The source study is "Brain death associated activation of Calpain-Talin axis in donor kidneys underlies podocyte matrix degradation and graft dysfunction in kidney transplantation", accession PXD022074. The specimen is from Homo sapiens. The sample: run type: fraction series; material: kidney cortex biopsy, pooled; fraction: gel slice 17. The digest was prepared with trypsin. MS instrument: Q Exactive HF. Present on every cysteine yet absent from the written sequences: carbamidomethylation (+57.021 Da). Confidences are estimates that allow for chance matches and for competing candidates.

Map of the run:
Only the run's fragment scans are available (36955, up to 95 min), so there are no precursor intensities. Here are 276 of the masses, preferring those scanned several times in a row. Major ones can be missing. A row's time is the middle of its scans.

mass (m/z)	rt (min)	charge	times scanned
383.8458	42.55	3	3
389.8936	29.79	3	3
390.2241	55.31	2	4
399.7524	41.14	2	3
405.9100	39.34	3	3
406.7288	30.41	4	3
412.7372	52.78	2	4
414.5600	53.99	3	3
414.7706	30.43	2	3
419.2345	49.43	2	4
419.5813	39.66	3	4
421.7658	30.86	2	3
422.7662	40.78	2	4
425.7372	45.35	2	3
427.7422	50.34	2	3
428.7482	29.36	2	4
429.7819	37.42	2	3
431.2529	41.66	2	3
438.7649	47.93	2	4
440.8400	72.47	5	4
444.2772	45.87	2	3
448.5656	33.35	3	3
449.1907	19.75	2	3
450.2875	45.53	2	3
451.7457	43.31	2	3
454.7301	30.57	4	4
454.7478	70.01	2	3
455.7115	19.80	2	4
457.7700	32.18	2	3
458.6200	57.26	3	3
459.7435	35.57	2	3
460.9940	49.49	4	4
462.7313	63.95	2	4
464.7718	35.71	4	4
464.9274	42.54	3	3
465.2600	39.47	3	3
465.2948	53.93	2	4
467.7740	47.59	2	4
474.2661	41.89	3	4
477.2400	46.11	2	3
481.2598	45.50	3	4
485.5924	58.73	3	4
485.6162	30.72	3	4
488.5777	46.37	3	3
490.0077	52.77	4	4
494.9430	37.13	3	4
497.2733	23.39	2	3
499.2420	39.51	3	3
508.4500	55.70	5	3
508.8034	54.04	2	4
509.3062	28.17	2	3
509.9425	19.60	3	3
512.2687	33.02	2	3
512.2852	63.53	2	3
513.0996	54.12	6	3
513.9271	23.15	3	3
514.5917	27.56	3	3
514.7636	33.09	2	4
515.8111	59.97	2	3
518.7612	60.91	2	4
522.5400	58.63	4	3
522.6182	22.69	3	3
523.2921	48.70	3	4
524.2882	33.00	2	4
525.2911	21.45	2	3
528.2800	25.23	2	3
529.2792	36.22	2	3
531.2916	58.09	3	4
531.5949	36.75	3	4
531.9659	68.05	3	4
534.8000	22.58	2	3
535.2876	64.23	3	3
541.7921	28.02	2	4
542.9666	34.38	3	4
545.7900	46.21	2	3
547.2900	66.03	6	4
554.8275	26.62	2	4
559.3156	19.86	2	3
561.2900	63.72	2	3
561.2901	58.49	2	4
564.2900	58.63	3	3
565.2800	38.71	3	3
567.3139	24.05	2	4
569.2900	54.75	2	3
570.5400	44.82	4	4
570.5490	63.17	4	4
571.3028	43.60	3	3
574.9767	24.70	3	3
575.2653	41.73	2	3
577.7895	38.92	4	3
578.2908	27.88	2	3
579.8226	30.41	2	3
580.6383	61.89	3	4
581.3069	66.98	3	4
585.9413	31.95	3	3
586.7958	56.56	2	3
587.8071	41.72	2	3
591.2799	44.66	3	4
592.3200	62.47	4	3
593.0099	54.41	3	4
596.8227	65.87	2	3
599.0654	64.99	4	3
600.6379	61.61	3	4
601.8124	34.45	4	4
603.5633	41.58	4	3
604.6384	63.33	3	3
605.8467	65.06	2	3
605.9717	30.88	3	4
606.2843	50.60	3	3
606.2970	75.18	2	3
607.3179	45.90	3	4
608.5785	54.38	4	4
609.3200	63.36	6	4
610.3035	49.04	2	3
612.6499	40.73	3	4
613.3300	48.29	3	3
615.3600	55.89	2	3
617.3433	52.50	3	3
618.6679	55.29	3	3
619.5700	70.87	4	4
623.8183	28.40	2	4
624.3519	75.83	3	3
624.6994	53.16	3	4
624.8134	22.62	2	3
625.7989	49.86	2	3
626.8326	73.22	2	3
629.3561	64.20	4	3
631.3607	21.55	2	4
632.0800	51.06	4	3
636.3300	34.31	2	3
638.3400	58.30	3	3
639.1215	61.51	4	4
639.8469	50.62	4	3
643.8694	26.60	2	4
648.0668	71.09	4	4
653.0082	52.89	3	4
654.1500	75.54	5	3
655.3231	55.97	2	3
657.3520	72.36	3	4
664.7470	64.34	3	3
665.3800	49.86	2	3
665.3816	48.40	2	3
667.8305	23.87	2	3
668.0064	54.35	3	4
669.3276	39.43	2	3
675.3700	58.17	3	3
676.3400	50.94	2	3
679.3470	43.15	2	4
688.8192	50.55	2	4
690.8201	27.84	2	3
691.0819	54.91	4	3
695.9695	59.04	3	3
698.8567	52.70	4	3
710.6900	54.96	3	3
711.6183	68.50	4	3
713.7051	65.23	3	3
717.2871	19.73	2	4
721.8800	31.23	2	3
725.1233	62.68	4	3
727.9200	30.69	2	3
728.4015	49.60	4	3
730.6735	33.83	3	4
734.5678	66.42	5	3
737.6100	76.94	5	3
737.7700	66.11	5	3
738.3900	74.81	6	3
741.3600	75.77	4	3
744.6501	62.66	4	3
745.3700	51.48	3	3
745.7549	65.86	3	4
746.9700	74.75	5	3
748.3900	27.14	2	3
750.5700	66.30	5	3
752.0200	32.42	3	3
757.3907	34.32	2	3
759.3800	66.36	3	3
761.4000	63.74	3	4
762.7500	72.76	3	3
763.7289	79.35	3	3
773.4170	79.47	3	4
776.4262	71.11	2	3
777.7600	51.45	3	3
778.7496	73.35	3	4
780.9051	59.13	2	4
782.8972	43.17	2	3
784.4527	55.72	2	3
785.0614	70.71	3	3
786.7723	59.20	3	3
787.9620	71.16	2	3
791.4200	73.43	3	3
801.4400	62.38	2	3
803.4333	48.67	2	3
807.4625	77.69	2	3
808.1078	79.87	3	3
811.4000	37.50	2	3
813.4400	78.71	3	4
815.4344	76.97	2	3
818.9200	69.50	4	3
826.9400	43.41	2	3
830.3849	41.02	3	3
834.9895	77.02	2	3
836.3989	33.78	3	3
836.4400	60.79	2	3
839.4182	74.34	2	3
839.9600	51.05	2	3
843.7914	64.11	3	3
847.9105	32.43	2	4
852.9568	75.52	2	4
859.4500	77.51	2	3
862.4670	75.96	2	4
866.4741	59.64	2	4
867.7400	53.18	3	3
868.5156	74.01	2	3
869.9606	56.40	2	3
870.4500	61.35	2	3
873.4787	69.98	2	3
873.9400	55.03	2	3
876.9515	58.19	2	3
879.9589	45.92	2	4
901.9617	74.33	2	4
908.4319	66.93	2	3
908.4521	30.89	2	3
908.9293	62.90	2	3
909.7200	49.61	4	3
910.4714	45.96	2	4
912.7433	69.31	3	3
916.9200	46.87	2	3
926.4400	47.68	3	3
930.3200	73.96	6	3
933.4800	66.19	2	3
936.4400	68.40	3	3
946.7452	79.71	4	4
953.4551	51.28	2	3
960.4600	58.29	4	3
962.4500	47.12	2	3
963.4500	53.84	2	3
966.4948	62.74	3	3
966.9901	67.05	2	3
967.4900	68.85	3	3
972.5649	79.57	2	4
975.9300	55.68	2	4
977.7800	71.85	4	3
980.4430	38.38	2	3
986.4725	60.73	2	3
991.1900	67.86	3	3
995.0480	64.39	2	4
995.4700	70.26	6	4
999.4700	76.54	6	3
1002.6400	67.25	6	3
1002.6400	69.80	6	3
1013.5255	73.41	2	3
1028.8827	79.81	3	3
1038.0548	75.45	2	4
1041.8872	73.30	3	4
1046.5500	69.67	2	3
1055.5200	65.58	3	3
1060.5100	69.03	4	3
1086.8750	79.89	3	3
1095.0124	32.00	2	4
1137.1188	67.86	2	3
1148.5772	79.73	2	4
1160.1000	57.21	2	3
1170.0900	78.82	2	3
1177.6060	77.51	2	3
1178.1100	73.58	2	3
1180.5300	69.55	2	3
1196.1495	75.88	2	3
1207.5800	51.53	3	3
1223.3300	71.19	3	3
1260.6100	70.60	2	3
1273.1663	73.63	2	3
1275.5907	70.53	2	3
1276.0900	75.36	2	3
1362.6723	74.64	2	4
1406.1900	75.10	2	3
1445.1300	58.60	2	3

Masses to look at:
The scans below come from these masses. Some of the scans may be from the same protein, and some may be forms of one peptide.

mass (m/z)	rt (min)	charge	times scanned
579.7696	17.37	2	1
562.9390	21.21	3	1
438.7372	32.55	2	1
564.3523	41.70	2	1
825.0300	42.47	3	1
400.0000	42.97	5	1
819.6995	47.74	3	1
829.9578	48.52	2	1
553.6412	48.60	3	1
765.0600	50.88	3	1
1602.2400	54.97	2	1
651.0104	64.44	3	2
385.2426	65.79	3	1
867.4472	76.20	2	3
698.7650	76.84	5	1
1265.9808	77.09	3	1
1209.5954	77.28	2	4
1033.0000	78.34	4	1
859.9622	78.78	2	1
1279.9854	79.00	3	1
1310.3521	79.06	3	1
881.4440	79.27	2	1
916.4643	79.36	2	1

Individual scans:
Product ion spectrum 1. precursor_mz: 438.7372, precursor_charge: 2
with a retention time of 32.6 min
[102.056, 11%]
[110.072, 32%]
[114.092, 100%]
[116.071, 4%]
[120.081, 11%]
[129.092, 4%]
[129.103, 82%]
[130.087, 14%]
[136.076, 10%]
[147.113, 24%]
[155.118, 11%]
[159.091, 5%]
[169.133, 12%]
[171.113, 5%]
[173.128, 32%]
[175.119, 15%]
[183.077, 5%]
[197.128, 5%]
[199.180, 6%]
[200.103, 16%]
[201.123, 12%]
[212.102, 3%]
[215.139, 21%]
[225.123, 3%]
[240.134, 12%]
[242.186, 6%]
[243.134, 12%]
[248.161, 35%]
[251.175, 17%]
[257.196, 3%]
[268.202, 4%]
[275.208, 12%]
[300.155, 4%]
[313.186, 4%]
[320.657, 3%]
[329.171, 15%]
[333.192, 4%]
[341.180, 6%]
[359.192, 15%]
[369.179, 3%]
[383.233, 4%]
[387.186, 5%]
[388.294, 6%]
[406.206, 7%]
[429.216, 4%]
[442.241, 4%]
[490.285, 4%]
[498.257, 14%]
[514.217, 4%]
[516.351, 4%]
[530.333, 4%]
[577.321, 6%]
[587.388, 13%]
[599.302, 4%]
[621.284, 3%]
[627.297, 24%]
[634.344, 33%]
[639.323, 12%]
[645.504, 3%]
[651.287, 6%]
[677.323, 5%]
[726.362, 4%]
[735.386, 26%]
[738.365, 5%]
Fragment annotation: 147.113 y1, 248.161 y2, 490.285 y4, 577.321 y5, 634.344 y6, 735.386 y7, 243.134 b2, 300.155 b3, 387.186 b4, 129.103 y1-H2O, 130.087 y1-NH3, 359.192 y3-H2O, 225.123 b2-H2O, 369.179 b4-H2O, 114.092 a1, 215.139 a2, 102.056 imm E
Interpretation: (+42.01)-VTGSLETK
Chance of being right: 90%
Close rivals: none found

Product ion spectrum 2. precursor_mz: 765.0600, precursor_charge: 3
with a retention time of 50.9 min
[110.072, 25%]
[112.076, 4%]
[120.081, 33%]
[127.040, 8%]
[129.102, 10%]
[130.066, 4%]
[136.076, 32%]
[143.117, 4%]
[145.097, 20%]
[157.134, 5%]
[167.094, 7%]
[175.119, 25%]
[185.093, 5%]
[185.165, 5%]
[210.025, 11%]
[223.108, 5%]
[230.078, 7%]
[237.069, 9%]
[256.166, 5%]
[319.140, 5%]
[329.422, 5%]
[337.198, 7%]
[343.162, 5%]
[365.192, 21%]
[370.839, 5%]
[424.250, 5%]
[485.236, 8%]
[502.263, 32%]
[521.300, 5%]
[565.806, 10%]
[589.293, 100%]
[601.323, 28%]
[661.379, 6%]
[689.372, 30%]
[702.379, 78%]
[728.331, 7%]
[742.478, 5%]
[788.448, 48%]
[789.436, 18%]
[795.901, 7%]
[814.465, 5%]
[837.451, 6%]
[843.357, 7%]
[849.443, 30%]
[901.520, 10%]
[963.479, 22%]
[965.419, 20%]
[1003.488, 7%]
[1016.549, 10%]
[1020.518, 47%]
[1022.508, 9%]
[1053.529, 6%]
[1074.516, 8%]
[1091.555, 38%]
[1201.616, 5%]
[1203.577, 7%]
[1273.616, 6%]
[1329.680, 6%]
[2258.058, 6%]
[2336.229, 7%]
Fragment annotation: 175.119 y1, 1201.616 y10, 601.323 y10^2, 1003.488 b10, 502.263 b10^2, 589.293 b12^2, 1022.508 y19-H2O^2, 485.236 b5-H2O, 110.072 imm H, 136.076 imm Y
Interpretation: TKTDGSPKSTSSPVTTYHLQR at M+2
Chance of being right: 30%
Close rivals: none found

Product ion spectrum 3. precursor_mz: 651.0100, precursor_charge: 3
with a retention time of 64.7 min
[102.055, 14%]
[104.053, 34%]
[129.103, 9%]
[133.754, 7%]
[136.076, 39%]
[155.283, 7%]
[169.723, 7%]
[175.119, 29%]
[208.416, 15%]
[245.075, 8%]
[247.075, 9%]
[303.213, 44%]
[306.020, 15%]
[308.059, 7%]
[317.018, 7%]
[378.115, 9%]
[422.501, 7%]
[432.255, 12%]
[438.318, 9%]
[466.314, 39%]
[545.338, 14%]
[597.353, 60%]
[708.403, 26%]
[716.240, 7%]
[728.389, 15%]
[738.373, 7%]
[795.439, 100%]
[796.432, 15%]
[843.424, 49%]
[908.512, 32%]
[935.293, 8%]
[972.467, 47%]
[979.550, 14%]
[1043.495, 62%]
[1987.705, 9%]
Fragment annotation: 175.119 y1, 303.213 y2, 432.255 y3, 545.338 y4, 708.403 y5, 795.439 y6, 908.512 y7, 979.550 y8, 466.314 b4, 597.353 b5, 728.389 b6, 843.424 b7, 972.467 b8, 1043.495 b9, 438.318 a4, 245.075 DE internal, 247.075 MD internal, 378.115 MMD internal, 102.055 imm E, 104.053 imm M, 136.076 imm Y
Interpretation: RLPVMMDEALSYLEKR
Chance of being right: 99%
Close rivals: none found

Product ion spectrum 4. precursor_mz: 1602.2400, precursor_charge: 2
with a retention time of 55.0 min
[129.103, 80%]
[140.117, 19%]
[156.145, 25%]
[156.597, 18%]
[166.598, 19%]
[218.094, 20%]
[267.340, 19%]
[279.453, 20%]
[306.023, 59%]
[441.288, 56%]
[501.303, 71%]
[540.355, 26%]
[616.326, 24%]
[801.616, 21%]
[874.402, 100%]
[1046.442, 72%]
Fragment annotation: 874.402 y7, 1046.442 y9, 441.288 b4, 540.355 b5
Interpretation: AIKQVYEEEYGSSLEDDVVGDTSGYYQR at M+3
Chance of being right: 60%
Close rivals: none found

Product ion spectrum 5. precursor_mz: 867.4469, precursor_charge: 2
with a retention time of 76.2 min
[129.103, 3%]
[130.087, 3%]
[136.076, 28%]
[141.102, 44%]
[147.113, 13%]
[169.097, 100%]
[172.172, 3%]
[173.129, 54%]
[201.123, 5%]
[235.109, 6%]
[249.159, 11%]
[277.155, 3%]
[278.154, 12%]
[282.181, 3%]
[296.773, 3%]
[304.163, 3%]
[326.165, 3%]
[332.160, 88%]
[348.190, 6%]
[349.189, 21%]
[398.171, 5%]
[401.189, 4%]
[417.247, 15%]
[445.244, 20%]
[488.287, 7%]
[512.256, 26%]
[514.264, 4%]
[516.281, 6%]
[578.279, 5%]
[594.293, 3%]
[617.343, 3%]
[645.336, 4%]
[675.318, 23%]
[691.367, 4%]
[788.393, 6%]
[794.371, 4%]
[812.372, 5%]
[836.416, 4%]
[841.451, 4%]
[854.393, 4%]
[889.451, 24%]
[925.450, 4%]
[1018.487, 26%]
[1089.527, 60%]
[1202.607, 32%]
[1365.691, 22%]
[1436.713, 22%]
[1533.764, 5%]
Fragment annotation: 147.113 y1, 278.154 y2, 349.189 y3, 512.256 y4, 675.318 y5, 788.393 y6, 889.451 y7, 1018.487 y8, 1089.527 y9, 1202.607 y10, 1365.691 y11, 1436.713 y12, 1533.764 y13, 201.123 b2, 129.103 y1-H2O, 130.087 y1-NH3, 332.160 y3-NH3, 514.264 b5-H2O, 173.129 a2, 141.102 PA-CO internal, 169.097 PA internal, 235.109 AY internal, 249.159 YL-CO internal, 277.155 YL internal, 282.181 IPA internal, 348.190 AYL internal, 398.171 YYA internal, 445.244 IPAY internal, 516.281 PAYLA internal, 136.076 imm Y
Interpretation: SIPAYLAETLYYAMK
Chance of being right: 99%
Close rivals: none found

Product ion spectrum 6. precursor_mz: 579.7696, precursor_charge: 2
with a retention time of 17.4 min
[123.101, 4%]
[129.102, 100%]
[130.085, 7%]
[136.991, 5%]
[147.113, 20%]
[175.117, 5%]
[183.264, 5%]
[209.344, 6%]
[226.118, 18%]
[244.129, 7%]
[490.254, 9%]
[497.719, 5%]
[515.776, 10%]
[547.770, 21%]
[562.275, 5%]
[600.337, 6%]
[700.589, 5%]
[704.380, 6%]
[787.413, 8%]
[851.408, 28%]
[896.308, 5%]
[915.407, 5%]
Fragment annotation: -
Interpretation: unknown

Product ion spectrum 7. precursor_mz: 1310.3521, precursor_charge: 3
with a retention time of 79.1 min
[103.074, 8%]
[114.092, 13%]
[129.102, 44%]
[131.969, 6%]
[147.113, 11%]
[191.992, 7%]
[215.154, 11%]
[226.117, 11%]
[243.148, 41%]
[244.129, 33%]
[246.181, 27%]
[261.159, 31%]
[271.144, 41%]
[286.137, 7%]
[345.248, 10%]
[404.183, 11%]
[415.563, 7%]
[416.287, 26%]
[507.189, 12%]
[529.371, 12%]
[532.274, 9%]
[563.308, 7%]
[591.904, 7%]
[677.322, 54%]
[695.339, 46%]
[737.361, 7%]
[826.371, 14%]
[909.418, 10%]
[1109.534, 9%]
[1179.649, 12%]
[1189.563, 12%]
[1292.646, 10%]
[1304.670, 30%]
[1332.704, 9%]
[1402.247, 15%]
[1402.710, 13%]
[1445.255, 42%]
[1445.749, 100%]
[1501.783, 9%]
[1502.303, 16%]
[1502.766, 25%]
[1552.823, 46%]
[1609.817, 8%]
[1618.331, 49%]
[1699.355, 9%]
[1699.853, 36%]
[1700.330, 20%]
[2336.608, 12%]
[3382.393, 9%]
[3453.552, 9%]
Fragment annotation: 147.113 y1, 246.181 y2, 345.248 y3, 416.287 y4, 529.371 y5, 1445.255 y26^2, 1501.783 y27^2, 1699.355 y30^2, 404.183 b3, 532.274 b4, 695.339 b5, 826.371 b6, 129.102 y1-H2O, 271.144 b2-H2O, 677.322 b5-H2O, 909.418 b7-H2O, 1109.534 b9-H2O, 114.092 a1, 261.159 a2, 1304.670 precursor-NH3^3, 244.129 DK internal, 1445.749 y26^2+i, 1699.853 y30^2+i
Interpretation: (+42.01)-VFDKYMTISGFQIEETIDRETSGNLEQLLLAVVK
Chance of being right: 40%
Close rivals: none found

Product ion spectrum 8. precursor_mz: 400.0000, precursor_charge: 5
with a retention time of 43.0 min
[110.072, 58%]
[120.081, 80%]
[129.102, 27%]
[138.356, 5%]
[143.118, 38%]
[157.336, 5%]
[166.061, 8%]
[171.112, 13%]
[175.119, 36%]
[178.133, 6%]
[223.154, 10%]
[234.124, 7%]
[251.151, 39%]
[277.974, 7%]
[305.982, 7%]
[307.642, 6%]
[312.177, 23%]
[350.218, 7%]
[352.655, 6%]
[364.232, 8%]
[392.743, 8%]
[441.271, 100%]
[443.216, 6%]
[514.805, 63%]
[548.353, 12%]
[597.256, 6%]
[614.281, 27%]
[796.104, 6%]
Fragment annotation: 175.119 y1, 312.177 y2, 443.216 y3, 614.281 y5, 307.642 y5^2, 350.218 b3, 597.256 y5-NH3, 143.118 LG-CO internal, 171.112 LG internal, 223.154 IH-CO internal, 251.151 IH internal, 364.232 IHL internal, 110.072 imm H, 120.081 imm F
Interpretation: VIHLFDEKGN(+0.98)DLGNMHR
Chance of being right: 65%
Close rivals: VIHLFDEKGNDLGNMHR at M+1 [15%]

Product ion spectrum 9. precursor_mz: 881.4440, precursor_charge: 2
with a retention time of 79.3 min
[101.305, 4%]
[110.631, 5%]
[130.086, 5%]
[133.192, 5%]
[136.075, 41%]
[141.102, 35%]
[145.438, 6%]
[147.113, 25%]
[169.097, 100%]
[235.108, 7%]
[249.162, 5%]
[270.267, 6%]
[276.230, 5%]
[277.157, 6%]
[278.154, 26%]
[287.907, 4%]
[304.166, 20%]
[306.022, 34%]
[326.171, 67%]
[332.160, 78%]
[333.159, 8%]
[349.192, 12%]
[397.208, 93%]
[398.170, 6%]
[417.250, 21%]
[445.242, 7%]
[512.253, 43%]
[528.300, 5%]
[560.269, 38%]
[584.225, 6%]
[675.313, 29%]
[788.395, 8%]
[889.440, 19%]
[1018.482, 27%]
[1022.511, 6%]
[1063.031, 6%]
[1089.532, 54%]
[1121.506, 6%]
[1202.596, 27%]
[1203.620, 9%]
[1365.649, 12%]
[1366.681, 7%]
Relative to scan 5, this peptide measures about 27.99 Da heavier. Shared peaks include scan 5's y3, y4, y5, y6, y7, y8, y9 and y10.
Fragment annotation: 147.113 y1, 278.154 y2, 349.192 y3, 512.253 y4, 675.313 y5, 788.395 y6, 889.440 y7, 1018.482 y8, 1089.532 y9, 1202.596 y10, 326.171 b3, 397.208 b4, 560.269 b5, 130.086 y1-NH3, 332.160 y3-NH3, 141.102 PA-CO internal, 169.097 PA internal, 235.108 AY internal, 277.157 YL internal, 398.170 YYA internal, 445.242 IPAY internal, 136.075 imm Y
Interpretation: (+27.99)-SIPAYLAETLYYAMK
Chance of being right: 90%
Close rivals: none found

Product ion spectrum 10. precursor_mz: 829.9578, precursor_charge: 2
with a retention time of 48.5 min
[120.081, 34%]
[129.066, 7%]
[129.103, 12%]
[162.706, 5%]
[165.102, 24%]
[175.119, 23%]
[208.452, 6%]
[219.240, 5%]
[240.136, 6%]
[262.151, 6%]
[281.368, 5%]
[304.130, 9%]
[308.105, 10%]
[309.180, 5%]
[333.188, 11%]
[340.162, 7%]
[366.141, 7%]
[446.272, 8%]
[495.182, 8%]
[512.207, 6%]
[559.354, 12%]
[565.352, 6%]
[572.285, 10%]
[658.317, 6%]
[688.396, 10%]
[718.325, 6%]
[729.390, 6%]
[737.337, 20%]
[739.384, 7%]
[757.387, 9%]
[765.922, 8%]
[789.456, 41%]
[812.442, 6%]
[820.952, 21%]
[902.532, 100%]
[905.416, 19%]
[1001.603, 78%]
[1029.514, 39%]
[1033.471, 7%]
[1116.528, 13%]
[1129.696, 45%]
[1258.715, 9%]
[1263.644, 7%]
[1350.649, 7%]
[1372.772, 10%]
Fragment annotation: 175.119 y1, 262.151 y2, 333.188 y3, 446.272 y4, 559.354 y5, 688.396 y6, 789.456 y7, 902.532 y8, 1001.603 y9, 1129.696 y10, 565.352 y10^2, 1372.772 y12, 765.922 y14^2, 129.066 b2, 658.317 b7, 757.387 b8, 512.207 b6-H2O, 739.384 b8-H2O, 729.390 a8, 820.952 precursor-H2O^2
Interpretation: GAGTNEKVLTEIIASR
Chance of being right: 99%
Close rivals: none found

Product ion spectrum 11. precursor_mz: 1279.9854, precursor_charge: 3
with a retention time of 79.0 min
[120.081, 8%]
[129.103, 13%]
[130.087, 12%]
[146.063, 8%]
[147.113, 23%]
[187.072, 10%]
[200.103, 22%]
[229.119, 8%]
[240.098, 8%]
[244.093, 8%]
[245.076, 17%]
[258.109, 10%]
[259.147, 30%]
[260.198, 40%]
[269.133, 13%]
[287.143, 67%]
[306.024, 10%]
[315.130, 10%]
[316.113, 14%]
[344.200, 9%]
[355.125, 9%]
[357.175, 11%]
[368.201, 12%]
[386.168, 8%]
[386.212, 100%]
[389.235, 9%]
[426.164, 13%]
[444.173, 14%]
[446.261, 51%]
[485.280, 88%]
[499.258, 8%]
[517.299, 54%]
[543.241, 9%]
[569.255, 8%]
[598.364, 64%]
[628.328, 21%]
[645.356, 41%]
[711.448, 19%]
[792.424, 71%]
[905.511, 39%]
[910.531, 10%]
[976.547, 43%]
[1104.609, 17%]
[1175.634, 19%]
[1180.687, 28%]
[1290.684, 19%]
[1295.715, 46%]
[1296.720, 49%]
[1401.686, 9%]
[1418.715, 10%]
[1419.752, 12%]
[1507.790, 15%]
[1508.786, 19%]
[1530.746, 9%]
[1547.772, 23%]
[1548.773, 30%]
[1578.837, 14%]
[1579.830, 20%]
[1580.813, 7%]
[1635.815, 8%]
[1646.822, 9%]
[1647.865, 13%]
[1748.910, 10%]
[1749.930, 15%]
Fragment annotation: 147.113 y1, 260.198 y2, 389.235 y3, 446.261 y4, 517.299 y5, 645.356 y6, 792.424 y7, 905.511 y8, 976.547 y9, 1104.609 y10, 1175.634 y11, 1290.684 y12, 1418.715 y13, 1547.772 y14, 1646.822 y15, 287.143 b2, 386.212 b3, 485.280 b4, 598.364 b5, 711.448 b6, 1180.687 b10, 1295.715 b11, 1507.790 b13, 1578.837 b14, 129.103 y1-H2O, 130.087 y1-NH3, 628.328 y6-NH3, 1530.746 y14-NH3, 269.133 b2-H2O, 368.201 b3-H2O, 146.063 a1, 259.147 a2, 187.072 DA internal, 200.103 QA internal, 229.119 ID internal, 240.098 EQ-H2O internal, 244.093 QD internal, 245.076 DE internal, 258.109 EQ internal, 315.130 QDA internal, 316.113 DEA internal, 357.175 QVE internal, 386.168 DAQA internal, 444.173 DEAQ internal, 569.255 PDAGID internal, 120.081 imm F, 1296.720 b11+i, 1508.786 b13+i, 1548.773 y14+i, 1579.830 b14+i
Interpretation: (+26.02)-M(+15.99)LVVLLQANRDPDAGIDEAQVEQDAQALFQAGELK
Chance of being right: 80%
Close rivals: none found

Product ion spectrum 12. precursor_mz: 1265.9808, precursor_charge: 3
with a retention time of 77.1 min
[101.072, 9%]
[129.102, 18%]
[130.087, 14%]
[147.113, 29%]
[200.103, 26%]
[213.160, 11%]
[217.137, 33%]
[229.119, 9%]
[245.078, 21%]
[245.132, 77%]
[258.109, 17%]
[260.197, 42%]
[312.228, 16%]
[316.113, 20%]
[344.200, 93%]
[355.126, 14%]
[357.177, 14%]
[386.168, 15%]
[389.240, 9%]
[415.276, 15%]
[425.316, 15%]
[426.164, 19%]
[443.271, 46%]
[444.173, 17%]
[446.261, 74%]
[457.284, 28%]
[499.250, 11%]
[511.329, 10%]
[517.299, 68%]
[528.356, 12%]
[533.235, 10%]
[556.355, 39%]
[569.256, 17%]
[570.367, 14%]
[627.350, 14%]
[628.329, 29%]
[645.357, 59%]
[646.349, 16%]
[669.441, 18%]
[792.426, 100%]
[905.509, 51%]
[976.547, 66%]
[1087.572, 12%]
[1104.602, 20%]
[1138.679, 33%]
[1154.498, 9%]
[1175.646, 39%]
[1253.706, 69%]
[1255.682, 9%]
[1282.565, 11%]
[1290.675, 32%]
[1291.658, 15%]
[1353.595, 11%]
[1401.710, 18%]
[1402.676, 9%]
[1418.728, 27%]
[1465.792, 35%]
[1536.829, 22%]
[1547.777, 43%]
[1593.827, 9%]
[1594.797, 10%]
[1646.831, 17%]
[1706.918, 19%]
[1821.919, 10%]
Fragment annotation: 147.113 y1, 260.197 y2, 389.240 y3, 446.261 y4, 517.299 y5, 645.357 y6, 792.426 y7, 905.509 y8, 976.547 y9, 1104.602 y10, 1175.646 y11, 1290.675 y12, 1418.728 y13, 1547.777 y14, 1646.831 y15, 245.132 b2, 344.200 b3, 443.271 b4, 556.355 b5, 669.441 b6, 1138.679 b10, 1253.706 b11, 627.350 b11^2, 1465.792 b13, 1536.829 b14, 1593.827 b15, 1706.918 b16, 129.102 y1-H2O, 130.087 y1-NH3, 628.329 y6-NH3, 1087.572 y10-NH3, 1401.710 y13-NH3, 217.137 a2, 415.276 a4, 528.356 a5, 200.103 QA internal, 213.160 LV internal, 229.119 ID internal, 245.078 DE internal, 258.109 EQ internal, 312.228 LVV internal, 316.113 DEA internal, 357.177 QVE internal, 386.168 DAQA internal, 425.316 LVVL internal, 444.173 DEAQ internal, 569.256 PDAGID internal, 101.072 imm Q
Interpretation: MLVVLLQANRDPDAGIDEAQVEQDAQALFQAGELK
Chance of being right: 99%
Close rivals: none found

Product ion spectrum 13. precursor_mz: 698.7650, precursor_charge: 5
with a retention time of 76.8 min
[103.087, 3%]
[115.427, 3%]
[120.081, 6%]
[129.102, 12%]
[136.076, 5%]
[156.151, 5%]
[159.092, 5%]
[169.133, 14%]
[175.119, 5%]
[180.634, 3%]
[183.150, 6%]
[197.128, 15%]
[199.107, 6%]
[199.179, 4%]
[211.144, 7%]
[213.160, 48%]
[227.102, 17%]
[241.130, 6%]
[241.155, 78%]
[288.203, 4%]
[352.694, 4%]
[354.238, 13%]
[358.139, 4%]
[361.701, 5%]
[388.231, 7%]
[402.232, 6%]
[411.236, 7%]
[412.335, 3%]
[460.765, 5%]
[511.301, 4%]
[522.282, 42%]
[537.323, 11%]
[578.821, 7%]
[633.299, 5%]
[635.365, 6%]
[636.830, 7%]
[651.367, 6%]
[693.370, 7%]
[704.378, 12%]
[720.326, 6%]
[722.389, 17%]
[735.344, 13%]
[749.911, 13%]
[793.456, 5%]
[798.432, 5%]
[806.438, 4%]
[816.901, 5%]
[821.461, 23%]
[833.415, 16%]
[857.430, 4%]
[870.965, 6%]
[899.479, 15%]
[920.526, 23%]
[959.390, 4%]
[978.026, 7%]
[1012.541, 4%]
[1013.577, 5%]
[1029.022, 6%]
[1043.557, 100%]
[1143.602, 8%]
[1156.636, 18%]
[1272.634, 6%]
Fragment annotation: 175.119 y1, 537.323 y4, 651.367 y5, 798.432 y6, 899.479 y7, 1143.602 y9, 1272.634 y10, 636.830 y10^2, 693.370 y11^2, 749.911 y12^2, 978.026 y17^2, 857.430 y22^3, 635.365 b6, 722.389 b7, 361.701 b7^2, 821.461 b8, 411.236 b8^2, 920.526 b9, 460.765 b9^2, 704.378 b7-H2O, 352.694 b7-H2O^2, 402.232 b8-H2O^2, 358.139 PEM internal, 120.081 imm F
Interpretation: GPRPVQSVVPEMEESGAQLLLEMLTFNPHKR
Chance of being right: 90%
Close rivals: none found

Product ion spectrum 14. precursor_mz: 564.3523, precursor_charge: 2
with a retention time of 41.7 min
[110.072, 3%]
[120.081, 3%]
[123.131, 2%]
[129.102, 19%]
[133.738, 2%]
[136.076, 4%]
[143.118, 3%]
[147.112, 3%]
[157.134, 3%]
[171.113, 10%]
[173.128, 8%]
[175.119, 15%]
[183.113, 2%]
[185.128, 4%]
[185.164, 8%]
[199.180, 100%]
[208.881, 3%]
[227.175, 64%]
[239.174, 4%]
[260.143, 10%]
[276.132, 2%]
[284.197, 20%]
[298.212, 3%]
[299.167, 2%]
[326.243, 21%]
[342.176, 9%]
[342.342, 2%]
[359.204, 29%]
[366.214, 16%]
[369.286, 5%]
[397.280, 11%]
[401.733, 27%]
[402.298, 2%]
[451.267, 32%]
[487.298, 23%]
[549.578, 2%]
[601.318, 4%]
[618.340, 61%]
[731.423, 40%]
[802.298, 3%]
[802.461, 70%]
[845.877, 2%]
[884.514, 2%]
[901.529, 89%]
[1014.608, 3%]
Fragment annotation: 175.119 y1, 359.204 y3, 487.298 y4, 618.340 y5, 731.423 y6, 366.214 y6^2, 802.461 y7, 401.733 y7^2, 901.529 y8, 451.267 y8^2, 1014.608 y9, 227.175 b2, 326.243 b3, 397.280 b4, 342.176 y3-NH3, 199.180 a2, 369.286 a4, 143.118 VA-CO internal, 157.134 AL-CO internal, 171.113 VA internal, 185.128 AL internal, 260.143 MK internal, 284.197 IVA internal
Interpretation: LIVALMKPSR
Chance of being right: 99%
Close rivals: none found

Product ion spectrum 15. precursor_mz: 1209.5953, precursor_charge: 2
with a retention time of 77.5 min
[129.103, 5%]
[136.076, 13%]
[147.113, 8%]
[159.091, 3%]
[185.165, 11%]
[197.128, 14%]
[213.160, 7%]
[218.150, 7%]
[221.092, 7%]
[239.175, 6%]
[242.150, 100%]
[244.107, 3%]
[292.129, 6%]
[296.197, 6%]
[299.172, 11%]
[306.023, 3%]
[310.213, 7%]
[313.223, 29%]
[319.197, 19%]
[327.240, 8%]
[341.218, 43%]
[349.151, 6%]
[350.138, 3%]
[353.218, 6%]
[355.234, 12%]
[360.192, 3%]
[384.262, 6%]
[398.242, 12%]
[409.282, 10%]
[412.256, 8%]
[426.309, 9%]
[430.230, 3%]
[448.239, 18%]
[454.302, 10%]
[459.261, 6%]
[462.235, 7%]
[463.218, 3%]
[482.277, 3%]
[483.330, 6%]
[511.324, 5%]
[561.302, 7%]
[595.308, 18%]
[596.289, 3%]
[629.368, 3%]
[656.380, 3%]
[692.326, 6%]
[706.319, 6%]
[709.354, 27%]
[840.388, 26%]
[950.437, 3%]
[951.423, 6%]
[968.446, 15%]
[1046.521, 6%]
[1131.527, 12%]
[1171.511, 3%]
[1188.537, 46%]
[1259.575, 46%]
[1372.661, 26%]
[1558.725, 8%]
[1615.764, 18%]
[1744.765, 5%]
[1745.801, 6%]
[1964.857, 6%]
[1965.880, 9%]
Fragment annotation: 147.113 y1, 218.150 y2, 319.197 y3, 448.239 y4, 595.308 y5, 709.354 y6, 840.388 y7, 968.446 y8, 1131.527 y9, 1188.537 y10, 1259.575 y11, 1372.661 y12, 1558.725 y13, 1615.764 y14, 1964.857 y17, 242.150 b3, 341.218 b4, 454.302 b5, 511.324 b6, 1046.521 b10, 129.103 y1-H2O, 430.230 y4-H2O, 692.326 y6-NH3, 950.437 y8-H2O, 951.423 y8-NH3, 1171.511 y10-NH3, 656.380 b7-H2O, 313.223 a4, 426.309 a5, 483.330 a6, 185.165 LV-CO internal, 213.160 LV internal, 221.092 GY internal, 244.107 GW internal, 292.129 YQ internal, 349.151 GYQ internal, 350.138 GYE internal, 463.218 LGYE internal, 136.076 imm Y, 159.091 imm W
Interpretation: GALVLGYEGWLAGYQMNFETAK
Chance of being right: 99%
Close rivals: none found

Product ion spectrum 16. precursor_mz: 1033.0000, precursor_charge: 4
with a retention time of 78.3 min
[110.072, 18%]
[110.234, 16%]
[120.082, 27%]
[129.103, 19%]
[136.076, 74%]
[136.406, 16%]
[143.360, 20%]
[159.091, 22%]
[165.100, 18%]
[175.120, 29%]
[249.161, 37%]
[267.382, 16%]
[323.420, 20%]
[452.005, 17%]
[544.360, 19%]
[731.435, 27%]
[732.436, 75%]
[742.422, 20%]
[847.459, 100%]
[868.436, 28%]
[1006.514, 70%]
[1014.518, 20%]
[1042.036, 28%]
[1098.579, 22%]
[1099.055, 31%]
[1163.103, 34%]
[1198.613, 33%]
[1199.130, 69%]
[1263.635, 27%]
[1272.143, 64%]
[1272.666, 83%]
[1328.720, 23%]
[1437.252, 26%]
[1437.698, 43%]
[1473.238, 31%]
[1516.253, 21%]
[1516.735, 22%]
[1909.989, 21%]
Fragment annotation: 175.120 y1, 544.360 y4, 1006.514 y18^2, 1042.036 y19^2, 1098.579 y20^2, 1163.103 y21^2, 1198.613 y22^2, 1272.143 y23^2, 1328.720 y24^2, 1516.253 y28^2, 1263.635 y23-NH3^2, 249.161 a2, 120.082 imm F, 136.076 imm Y, 159.091 imm W
Interpretation: LYSTSIDMWSAGCIFAELANAGRPLFPGNDVDDQLKR at M+1
Chance of being right: 45%
Close rivals: none found

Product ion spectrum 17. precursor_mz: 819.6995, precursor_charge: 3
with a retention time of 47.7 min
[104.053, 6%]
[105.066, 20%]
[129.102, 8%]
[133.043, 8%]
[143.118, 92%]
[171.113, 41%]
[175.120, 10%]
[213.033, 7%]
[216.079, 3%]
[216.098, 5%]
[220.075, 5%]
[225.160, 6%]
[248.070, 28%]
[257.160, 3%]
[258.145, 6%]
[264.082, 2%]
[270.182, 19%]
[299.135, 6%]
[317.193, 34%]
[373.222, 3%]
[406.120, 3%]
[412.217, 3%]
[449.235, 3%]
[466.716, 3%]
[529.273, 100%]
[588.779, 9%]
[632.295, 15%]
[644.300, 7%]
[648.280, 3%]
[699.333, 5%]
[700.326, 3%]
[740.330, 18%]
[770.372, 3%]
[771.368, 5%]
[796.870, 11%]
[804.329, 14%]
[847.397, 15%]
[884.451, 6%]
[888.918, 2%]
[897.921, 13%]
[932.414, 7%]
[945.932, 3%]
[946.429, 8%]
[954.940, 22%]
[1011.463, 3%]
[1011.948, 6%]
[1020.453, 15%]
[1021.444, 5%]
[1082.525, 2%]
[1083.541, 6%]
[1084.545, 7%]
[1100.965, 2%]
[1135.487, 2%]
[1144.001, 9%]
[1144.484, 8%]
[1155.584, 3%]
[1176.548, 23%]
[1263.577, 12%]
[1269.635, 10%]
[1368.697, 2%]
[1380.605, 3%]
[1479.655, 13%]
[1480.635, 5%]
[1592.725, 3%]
Fragment annotation: 175.120 y1, 317.193 y3, 529.273 y5, 644.300 y6, 804.329 y7, 466.716 y8^2, 1176.548 y10, 588.779 y10^2, 1263.577 y11, 632.295 y11^2, 1479.655 y13, 740.330 y13^2, 1592.725 y14, 796.870 y14^2, 847.397 y15^2, 897.921 y16^2, 954.940 y17^2, 1020.453 y18^2, 1144.001 y20^2, 171.113 b2, 258.145 b3, 888.918 y16-H2O^2, 945.932 y17-H2O^2, 946.429 y17-NH3^2, 1011.463 y18-H2O^2, 1011.948 y18-NH3^2, 1135.487 y20-NH3^2, 143.118 a2, 216.098 NT internal, 220.075 SC-CO internal, 248.070 SC internal, 373.222 PFK internal, 406.120 CMN internal, 648.280 PFKCD internal, 104.053 imm M, 133.043 imm C(cam)
Interpretation: GISCMNTTLSESPFKCDPDAAR
Chance of being right: 99%
Close rivals: none found
Likely also present: AVVVNAAQLASYSQSK [z=2] - 270.182 b3, 449.235 y4, 699.333 y6, 770.372 y7

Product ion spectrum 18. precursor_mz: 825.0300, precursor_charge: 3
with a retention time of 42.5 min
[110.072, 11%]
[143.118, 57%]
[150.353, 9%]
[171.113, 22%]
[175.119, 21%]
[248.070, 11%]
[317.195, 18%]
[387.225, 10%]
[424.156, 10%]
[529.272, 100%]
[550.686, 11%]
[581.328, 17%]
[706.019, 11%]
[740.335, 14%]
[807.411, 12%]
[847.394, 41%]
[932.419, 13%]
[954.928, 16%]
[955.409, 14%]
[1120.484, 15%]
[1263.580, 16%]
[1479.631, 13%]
Against scan 17, the neutral mass is about 15.99 Da heavier. Recurring here: scan 17's y1, y3, y5, y11, y13, y13^2, y15^2 and y17^2.
Fragment annotation: 175.119 y1, 317.195 y3, 529.272 y5, 932.419 y8, 1263.580 y11, 1479.631 y13, 740.335 y13^2, 847.394 y15^2, 954.928 y17^2, 171.113 b2, 143.118 a2, 248.070 SC internal
Interpretation: GISCM(+15.99)NTTLSESPFKCDPDAAR
Chance of being right: 90%
Close rivals: none found

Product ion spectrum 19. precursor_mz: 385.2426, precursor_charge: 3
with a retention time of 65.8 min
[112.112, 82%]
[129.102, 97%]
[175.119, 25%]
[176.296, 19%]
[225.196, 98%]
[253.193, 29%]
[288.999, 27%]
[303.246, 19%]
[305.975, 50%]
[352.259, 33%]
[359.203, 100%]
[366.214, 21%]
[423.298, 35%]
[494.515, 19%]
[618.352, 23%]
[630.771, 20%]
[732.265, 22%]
Compared with scan 14, this peptide measures about 26.02 Da heavier. Recurring here: scan 14's y1, y3 and y6^2. Shifted by that mass: that scan's b2 to 253.193, b3 to 352.259, b4 to 423.298.
Fragment annotation: 175.119 y1, 359.203 y3, 366.214 y6^2, 253.193 b2, 352.259 b3, 423.298 b4, 112.112 a1, 225.196 a2
Interpretation: (+26.02)-LIVALMKPSR
Chance of being right: 90%
Close rivals: none found

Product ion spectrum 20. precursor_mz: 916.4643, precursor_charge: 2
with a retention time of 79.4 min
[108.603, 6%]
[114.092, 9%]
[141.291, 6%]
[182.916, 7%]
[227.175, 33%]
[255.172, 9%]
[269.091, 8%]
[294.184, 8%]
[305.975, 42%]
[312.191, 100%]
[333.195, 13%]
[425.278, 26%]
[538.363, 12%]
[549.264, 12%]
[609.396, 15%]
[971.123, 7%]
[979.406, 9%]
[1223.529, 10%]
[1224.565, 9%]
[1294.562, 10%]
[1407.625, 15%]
Fragment annotation: 333.195 y2, 549.264 y4, 979.406 y8, 1223.529 y10, 1294.562 y11, 1407.625 y12, 255.172 b2, 312.191 b3, 425.278 b4, 538.363 b5, 609.396 b6, 294.184 b3-H2O, 114.092 a1, 227.175 a2
Interpretation: (+42.01)-VLGILAMIDEGETDWK
Chance of being right: 90%
Close rivals: none found

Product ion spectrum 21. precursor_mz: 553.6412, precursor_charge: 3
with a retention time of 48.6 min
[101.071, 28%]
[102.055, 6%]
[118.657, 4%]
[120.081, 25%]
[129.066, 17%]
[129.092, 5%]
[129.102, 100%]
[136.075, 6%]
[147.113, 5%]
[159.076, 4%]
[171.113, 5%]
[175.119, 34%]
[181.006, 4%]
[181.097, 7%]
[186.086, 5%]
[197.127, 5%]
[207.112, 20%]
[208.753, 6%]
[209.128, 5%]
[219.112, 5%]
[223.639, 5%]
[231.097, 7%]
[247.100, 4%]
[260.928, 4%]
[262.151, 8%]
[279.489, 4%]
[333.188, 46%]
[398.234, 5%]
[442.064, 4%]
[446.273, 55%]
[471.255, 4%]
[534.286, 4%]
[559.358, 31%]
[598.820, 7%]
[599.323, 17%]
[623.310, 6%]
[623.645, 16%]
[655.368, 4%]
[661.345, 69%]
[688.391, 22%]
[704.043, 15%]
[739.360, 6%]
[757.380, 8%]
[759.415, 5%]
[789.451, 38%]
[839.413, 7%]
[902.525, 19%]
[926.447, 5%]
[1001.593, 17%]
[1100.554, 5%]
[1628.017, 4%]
Same neutral mass as scan 10, in a different charge state and at about the same time. Shared peaks include that scan's y2, y3, y4, y5, y6, y7, y8 and y9.
Fragment annotation: 175.119 y1, 262.151 y2, 333.188 y3, 446.273 y4, 223.639 y4^2, 559.358 y5, 688.391 y6, 789.451 y7, 902.525 y8, 1001.593 y9, 129.066 b2, 186.086 b3, 757.380 b8, 1100.554 b11, 739.360 b8-H2O, 598.820 b12-NH3^2, 101.071 a2, 159.076 GT internal, 231.097 TE internal, 471.255 NEKV internal, 102.055 imm E
Interpretation: GAGTNEKVLTEIIASR
Chance of being right: 99%
Close rivals: none found

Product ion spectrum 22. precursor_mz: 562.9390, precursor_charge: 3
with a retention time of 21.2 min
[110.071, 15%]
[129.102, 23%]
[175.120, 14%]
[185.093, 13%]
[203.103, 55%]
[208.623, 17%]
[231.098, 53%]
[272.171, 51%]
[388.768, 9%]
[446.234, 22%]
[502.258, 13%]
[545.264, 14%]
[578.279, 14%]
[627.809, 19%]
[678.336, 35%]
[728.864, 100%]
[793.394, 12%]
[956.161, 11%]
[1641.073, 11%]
Fragment annotation: 175.120 y1, 272.171 y2, 446.234 y4, 578.279 y10^2, 627.809 y11^2, 678.336 y12^2, 728.864 y13^2, 793.394 y14^2, 231.098 b2, 203.103 a2, 185.093 SP internal, 110.071 imm H
Interpretation: TETTVTRHEADSSPR
Chance of being right: 99%
Close rivals: none found

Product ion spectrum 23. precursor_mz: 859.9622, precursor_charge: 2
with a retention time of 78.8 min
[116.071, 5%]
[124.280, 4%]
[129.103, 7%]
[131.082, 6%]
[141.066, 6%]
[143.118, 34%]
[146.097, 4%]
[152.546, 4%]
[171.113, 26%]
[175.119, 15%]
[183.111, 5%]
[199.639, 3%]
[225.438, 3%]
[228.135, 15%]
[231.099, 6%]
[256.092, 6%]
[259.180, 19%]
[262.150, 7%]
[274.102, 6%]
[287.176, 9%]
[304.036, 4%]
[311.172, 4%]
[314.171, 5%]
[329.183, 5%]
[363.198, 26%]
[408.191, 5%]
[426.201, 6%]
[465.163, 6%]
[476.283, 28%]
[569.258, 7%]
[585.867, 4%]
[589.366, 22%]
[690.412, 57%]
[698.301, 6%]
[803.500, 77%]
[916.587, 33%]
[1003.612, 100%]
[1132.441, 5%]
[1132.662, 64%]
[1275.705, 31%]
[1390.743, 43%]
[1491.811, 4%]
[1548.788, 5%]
Fragment annotation: 175.119 y1, 262.150 y2, 363.198 y3, 476.283 y4, 589.366 y5, 690.412 y6, 803.500 y7, 916.587 y8, 1003.612 y9, 1132.662 y10, 1275.705 y11, 1390.743 y12, 1491.811 y13, 1548.788 y14, 171.113 b2, 228.135 b3, 329.183 b4, 311.172 b4-H2O, 426.201 b5-H2O, 569.258 b6-H2O, 698.301 b7-H2O, 143.118 a2, 256.092 GTD-H2O internal, 274.102 GTD internal
Interpretation: GLGTDE(+14.02)ESILTLLTSR
Chance of being right: 90%
Close rivals: none found

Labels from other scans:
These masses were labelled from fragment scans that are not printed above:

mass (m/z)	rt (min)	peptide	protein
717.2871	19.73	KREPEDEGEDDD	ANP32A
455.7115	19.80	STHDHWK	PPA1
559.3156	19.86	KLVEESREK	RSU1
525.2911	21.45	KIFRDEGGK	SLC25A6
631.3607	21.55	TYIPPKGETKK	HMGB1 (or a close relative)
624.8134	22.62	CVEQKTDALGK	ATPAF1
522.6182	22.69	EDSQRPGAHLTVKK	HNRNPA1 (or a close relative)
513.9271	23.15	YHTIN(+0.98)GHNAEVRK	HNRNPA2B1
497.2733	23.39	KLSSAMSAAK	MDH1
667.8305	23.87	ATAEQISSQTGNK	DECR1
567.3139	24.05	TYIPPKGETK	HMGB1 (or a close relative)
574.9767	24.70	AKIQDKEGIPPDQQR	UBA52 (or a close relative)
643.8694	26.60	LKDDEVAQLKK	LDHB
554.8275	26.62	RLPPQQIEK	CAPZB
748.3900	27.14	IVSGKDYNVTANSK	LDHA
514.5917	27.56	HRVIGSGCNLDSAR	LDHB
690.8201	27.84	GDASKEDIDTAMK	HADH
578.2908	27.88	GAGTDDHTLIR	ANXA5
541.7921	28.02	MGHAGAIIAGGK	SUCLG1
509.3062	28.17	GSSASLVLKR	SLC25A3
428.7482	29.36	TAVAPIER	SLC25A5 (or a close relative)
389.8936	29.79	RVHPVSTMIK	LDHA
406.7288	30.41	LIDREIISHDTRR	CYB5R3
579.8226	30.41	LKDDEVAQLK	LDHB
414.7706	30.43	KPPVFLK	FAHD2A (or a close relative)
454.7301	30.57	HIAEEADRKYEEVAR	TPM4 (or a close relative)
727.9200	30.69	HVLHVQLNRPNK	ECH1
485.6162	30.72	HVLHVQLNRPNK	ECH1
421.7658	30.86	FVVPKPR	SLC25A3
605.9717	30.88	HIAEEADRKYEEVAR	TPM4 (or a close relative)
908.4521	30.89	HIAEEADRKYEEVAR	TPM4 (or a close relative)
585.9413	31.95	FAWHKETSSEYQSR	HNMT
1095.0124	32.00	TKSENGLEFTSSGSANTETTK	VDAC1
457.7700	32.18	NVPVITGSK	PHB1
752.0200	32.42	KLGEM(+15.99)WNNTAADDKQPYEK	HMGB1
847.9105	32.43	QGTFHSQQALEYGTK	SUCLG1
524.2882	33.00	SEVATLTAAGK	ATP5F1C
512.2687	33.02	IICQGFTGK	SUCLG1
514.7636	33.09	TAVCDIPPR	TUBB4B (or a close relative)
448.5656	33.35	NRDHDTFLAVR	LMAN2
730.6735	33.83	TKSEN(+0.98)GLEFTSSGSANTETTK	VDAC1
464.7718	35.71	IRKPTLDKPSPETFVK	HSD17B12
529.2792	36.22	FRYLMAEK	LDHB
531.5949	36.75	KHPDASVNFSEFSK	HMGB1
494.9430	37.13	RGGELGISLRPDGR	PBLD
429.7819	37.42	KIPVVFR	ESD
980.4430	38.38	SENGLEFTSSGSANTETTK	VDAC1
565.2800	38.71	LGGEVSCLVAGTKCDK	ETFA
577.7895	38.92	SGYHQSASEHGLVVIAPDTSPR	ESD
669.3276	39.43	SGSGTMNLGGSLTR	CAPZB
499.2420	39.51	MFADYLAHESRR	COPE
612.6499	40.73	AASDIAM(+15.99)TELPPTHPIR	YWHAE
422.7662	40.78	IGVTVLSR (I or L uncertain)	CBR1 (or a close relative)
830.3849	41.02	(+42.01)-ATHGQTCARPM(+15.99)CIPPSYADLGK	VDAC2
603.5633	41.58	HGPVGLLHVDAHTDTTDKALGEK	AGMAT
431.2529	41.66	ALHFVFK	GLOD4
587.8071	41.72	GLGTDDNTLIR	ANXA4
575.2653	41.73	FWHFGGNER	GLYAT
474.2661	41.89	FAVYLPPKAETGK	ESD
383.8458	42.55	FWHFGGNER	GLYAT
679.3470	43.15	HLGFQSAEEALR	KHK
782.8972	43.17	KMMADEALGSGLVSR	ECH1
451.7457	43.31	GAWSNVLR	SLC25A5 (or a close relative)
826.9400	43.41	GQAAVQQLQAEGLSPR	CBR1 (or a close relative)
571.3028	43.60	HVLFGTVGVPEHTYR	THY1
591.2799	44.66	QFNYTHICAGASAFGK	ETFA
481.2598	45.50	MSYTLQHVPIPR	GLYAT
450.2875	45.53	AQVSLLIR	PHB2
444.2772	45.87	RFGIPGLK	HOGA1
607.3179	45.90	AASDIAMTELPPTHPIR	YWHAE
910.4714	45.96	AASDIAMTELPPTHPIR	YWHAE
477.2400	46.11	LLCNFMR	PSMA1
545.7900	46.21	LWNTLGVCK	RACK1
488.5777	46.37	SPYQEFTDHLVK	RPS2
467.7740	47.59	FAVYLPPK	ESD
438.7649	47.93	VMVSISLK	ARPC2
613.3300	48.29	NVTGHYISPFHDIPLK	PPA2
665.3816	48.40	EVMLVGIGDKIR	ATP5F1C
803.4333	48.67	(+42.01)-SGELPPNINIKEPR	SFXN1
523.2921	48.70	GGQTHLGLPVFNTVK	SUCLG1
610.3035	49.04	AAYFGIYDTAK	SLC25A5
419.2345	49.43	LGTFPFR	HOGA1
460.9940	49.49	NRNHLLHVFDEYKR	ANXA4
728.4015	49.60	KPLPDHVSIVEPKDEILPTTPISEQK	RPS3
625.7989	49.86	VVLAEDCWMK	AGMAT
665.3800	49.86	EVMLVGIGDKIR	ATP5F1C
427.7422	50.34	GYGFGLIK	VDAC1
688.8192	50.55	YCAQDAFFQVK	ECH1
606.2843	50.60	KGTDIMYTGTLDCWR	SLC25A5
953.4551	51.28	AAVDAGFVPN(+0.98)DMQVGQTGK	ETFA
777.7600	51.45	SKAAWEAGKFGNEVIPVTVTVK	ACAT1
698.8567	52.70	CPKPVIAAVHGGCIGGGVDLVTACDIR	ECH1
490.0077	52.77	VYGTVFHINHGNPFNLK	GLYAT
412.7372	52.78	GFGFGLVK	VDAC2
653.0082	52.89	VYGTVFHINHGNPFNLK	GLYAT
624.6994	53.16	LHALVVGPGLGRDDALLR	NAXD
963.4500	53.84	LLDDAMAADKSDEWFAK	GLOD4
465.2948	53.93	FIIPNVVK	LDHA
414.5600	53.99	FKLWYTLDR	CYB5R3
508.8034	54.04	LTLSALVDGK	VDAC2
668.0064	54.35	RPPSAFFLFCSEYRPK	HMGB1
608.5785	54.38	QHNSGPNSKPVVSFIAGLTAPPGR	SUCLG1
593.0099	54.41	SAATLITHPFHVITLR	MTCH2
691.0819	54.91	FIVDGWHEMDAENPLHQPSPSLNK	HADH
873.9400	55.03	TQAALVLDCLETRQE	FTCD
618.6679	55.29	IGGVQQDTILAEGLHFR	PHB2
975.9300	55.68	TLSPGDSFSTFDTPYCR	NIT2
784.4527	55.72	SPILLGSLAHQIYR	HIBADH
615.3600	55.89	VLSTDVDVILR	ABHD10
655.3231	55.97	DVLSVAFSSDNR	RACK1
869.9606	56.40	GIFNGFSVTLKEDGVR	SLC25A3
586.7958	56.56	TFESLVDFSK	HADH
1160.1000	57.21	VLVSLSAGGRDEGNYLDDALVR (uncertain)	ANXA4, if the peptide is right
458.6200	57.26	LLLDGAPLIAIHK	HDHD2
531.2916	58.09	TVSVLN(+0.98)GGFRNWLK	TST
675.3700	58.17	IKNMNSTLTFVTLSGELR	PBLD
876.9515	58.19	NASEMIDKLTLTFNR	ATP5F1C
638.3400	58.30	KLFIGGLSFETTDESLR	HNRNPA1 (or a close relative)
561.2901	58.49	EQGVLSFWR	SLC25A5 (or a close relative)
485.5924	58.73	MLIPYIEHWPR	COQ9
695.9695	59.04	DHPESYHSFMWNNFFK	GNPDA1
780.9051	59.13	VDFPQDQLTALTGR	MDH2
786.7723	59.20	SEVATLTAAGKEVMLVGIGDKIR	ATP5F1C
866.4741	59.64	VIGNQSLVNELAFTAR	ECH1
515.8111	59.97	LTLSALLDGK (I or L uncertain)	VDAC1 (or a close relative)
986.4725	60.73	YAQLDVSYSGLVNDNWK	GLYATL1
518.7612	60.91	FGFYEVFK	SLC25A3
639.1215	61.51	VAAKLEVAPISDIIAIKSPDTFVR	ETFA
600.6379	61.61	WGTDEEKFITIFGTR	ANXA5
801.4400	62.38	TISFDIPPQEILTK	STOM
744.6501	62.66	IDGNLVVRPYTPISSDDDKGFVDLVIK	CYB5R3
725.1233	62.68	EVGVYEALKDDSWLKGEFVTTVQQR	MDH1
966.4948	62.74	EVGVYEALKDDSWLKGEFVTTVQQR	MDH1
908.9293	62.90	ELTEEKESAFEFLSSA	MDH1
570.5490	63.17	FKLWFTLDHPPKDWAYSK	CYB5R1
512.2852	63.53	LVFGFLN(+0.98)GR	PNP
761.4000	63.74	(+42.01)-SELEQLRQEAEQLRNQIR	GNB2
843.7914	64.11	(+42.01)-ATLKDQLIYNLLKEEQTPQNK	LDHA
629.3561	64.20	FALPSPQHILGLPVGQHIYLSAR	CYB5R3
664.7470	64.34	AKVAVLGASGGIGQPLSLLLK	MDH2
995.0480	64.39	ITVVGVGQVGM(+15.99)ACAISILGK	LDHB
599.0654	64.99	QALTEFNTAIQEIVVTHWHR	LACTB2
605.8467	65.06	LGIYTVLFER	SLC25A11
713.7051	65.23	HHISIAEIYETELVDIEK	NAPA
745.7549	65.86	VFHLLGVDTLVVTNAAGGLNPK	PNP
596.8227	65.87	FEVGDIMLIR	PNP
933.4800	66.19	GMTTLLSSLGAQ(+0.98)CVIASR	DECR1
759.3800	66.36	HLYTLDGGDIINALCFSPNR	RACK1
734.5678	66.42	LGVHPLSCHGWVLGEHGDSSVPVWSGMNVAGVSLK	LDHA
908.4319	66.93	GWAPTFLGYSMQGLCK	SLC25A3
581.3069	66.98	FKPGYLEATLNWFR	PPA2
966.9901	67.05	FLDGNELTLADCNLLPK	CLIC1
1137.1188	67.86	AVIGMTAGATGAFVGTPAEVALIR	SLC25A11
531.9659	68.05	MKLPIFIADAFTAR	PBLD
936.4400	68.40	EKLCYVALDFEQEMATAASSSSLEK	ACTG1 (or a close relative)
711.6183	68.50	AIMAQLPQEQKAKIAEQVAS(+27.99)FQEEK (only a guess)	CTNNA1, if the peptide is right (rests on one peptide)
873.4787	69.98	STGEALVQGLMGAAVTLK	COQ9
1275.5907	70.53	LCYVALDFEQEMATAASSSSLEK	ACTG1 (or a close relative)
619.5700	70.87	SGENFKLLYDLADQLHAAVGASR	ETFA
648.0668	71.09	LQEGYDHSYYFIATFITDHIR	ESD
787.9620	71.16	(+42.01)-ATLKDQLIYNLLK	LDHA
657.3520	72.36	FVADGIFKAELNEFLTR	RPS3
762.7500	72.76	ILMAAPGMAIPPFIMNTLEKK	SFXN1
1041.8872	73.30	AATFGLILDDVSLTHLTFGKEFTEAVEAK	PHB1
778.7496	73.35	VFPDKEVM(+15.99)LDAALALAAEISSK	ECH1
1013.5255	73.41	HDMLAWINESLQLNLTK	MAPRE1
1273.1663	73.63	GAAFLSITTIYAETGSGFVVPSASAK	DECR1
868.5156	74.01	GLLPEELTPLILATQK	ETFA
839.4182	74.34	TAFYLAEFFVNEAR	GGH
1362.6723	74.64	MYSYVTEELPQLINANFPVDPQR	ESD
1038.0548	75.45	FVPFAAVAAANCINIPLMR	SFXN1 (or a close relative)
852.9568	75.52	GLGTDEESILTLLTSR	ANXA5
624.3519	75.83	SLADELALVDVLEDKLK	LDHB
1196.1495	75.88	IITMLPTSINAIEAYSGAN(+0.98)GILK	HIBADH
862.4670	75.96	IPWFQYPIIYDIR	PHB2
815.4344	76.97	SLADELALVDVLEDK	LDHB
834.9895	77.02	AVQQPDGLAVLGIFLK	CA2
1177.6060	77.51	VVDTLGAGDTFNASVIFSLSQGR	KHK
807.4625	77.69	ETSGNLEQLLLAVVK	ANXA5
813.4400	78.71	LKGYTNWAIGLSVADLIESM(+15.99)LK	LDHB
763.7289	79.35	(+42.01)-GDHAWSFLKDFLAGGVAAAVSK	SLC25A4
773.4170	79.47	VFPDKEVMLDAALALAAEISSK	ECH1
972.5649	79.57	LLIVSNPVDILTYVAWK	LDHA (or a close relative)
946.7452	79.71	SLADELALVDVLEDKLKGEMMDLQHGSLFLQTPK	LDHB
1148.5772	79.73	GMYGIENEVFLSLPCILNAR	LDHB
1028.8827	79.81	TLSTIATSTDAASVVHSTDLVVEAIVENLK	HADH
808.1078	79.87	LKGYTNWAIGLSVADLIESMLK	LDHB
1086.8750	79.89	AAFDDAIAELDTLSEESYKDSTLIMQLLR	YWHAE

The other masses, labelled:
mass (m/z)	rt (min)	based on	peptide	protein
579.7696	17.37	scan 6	unknown	-
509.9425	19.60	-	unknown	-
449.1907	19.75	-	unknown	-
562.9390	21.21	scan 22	TETTVTRHEADSSPR	HAX1
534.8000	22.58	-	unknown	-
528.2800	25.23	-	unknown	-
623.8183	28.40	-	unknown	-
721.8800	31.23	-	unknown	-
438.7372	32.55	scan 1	(+42.01)-VTGSLETK	VDAC1
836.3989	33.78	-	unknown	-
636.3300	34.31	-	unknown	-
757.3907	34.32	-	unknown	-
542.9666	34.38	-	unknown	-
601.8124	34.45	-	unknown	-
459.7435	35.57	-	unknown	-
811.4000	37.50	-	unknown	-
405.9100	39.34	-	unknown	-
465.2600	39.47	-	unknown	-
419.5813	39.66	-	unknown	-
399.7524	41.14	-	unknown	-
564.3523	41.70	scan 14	LIVALMKPSR	ANXA5
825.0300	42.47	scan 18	GISCM(+15.99)NTTLSESPFKCDPDAAR	PPA1
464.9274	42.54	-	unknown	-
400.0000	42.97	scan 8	VIHLFDEKGN(+0.98)DLGNMHR (uncertain)	MTIF3, if the peptide is right
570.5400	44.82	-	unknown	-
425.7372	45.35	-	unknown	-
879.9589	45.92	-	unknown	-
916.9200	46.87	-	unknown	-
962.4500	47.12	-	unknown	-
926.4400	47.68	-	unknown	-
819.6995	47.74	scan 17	GISCMNTTLSESPFKCDPDAAR	PPA1
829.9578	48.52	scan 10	GAGTNEKVLTEIIASR	ANXA5
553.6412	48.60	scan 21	GAGTNEKVLTEIIASR	ANXA5
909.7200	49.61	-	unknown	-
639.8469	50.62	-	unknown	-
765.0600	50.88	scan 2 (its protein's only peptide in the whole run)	TKTDGSPKSTSSPVTTYHLQR at M+2 (only a guess)	SZT2, if the peptide is right (rests on one peptide)
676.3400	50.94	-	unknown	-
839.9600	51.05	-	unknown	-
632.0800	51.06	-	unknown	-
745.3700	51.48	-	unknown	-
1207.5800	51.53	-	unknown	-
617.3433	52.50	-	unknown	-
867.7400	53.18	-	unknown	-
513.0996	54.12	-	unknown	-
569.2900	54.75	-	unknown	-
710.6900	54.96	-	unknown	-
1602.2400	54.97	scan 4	AIKQVYEEEYGSSLEDDVVGDTSGYYQR at M+3 (uncertain)	ANXA5, if the peptide is right
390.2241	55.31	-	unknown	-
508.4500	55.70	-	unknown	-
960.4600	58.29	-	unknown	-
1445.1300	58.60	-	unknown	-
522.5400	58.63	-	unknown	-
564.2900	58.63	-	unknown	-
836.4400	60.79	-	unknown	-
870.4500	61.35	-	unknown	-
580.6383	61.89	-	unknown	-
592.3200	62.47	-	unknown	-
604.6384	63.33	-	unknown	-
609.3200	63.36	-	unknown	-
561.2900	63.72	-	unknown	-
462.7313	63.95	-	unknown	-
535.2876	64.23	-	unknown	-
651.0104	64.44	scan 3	RLPVMMDEALSYLEKR	ALG5
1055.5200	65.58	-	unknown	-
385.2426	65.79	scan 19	(+26.02)-LIVALMKPSR	ANXA5
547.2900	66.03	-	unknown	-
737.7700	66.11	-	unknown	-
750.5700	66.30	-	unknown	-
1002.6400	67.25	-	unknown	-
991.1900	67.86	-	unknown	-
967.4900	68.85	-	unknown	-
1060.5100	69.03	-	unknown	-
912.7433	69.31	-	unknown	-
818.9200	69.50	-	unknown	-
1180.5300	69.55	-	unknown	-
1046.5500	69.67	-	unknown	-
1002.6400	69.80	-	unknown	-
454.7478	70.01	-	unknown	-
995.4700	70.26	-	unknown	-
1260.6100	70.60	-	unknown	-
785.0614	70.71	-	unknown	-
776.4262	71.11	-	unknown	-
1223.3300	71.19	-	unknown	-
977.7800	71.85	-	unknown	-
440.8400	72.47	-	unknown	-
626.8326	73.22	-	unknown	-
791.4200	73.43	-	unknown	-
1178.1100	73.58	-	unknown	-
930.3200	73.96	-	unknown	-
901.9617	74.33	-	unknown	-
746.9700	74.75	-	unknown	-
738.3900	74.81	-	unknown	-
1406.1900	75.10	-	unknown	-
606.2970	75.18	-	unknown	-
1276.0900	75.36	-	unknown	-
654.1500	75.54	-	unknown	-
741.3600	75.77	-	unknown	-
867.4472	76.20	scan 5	SIPAYLAETLYYAMK	ANXA5
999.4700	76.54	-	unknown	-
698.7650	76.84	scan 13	GPRPVQSVVPEMEESGAQLLLEMLTFNPHKR	CDK4
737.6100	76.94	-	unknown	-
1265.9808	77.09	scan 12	MLVVLLQANRDPDAGIDEAQVEQDAQALFQAGELK	ANXA5
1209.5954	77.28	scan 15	GALVLGYEGWLAGYQMNFETAK	VDAC1
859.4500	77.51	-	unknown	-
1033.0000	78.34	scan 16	LYSTSIDMWSAGCIFAELANAGRPLFPGNDVDDQLKR at M+1 (only a guess)	CDK5, if the peptide is right
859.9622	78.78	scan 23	GLGTDE(+14.02)ESILTLLTSR	ANXA5
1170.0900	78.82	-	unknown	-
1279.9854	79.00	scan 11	(+26.02)-M(+15.99)LVVLLQANRDPDAGIDEAQVEQDAQALFQAGELK (uncertain)	ANXA5, if the peptide is right
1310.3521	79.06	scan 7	(+42.01)-VFDKYMTISGFQIEETIDRETSGNLEQLLLAVVK (only a guess)	ANXA5, if the peptide is right
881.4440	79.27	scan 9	(+27.99)-SIPAYLAETLYYAMK	ANXA5
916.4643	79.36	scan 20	(+42.01)-VLGILAMIDEGETDWK	PPA1

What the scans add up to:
- Scans 1 and 15: 2 peptides of Non-selective voltage-gated ion channel VDAC1 (VDAC1, P21796). These scans cover residues 54-61 and 140-161 of its 283 residues.
- Scans 5, 9, 10, 12, 14, 19, 21 and 23: 5 peptides of Annexin A5 (ANXA5, P08758). These scans cover residues 30-45, 80-89, 102-117, 152-186 and 246-260 of its 320 residues. Scans 4, 7 and 11 may belong here too.
- Scans 17, 18 and 20: 2 peptides of Inorganic pyrophosphatase (PPA1, Q15181). These scans cover residues 140-155 and 239-260 of its 289 residues.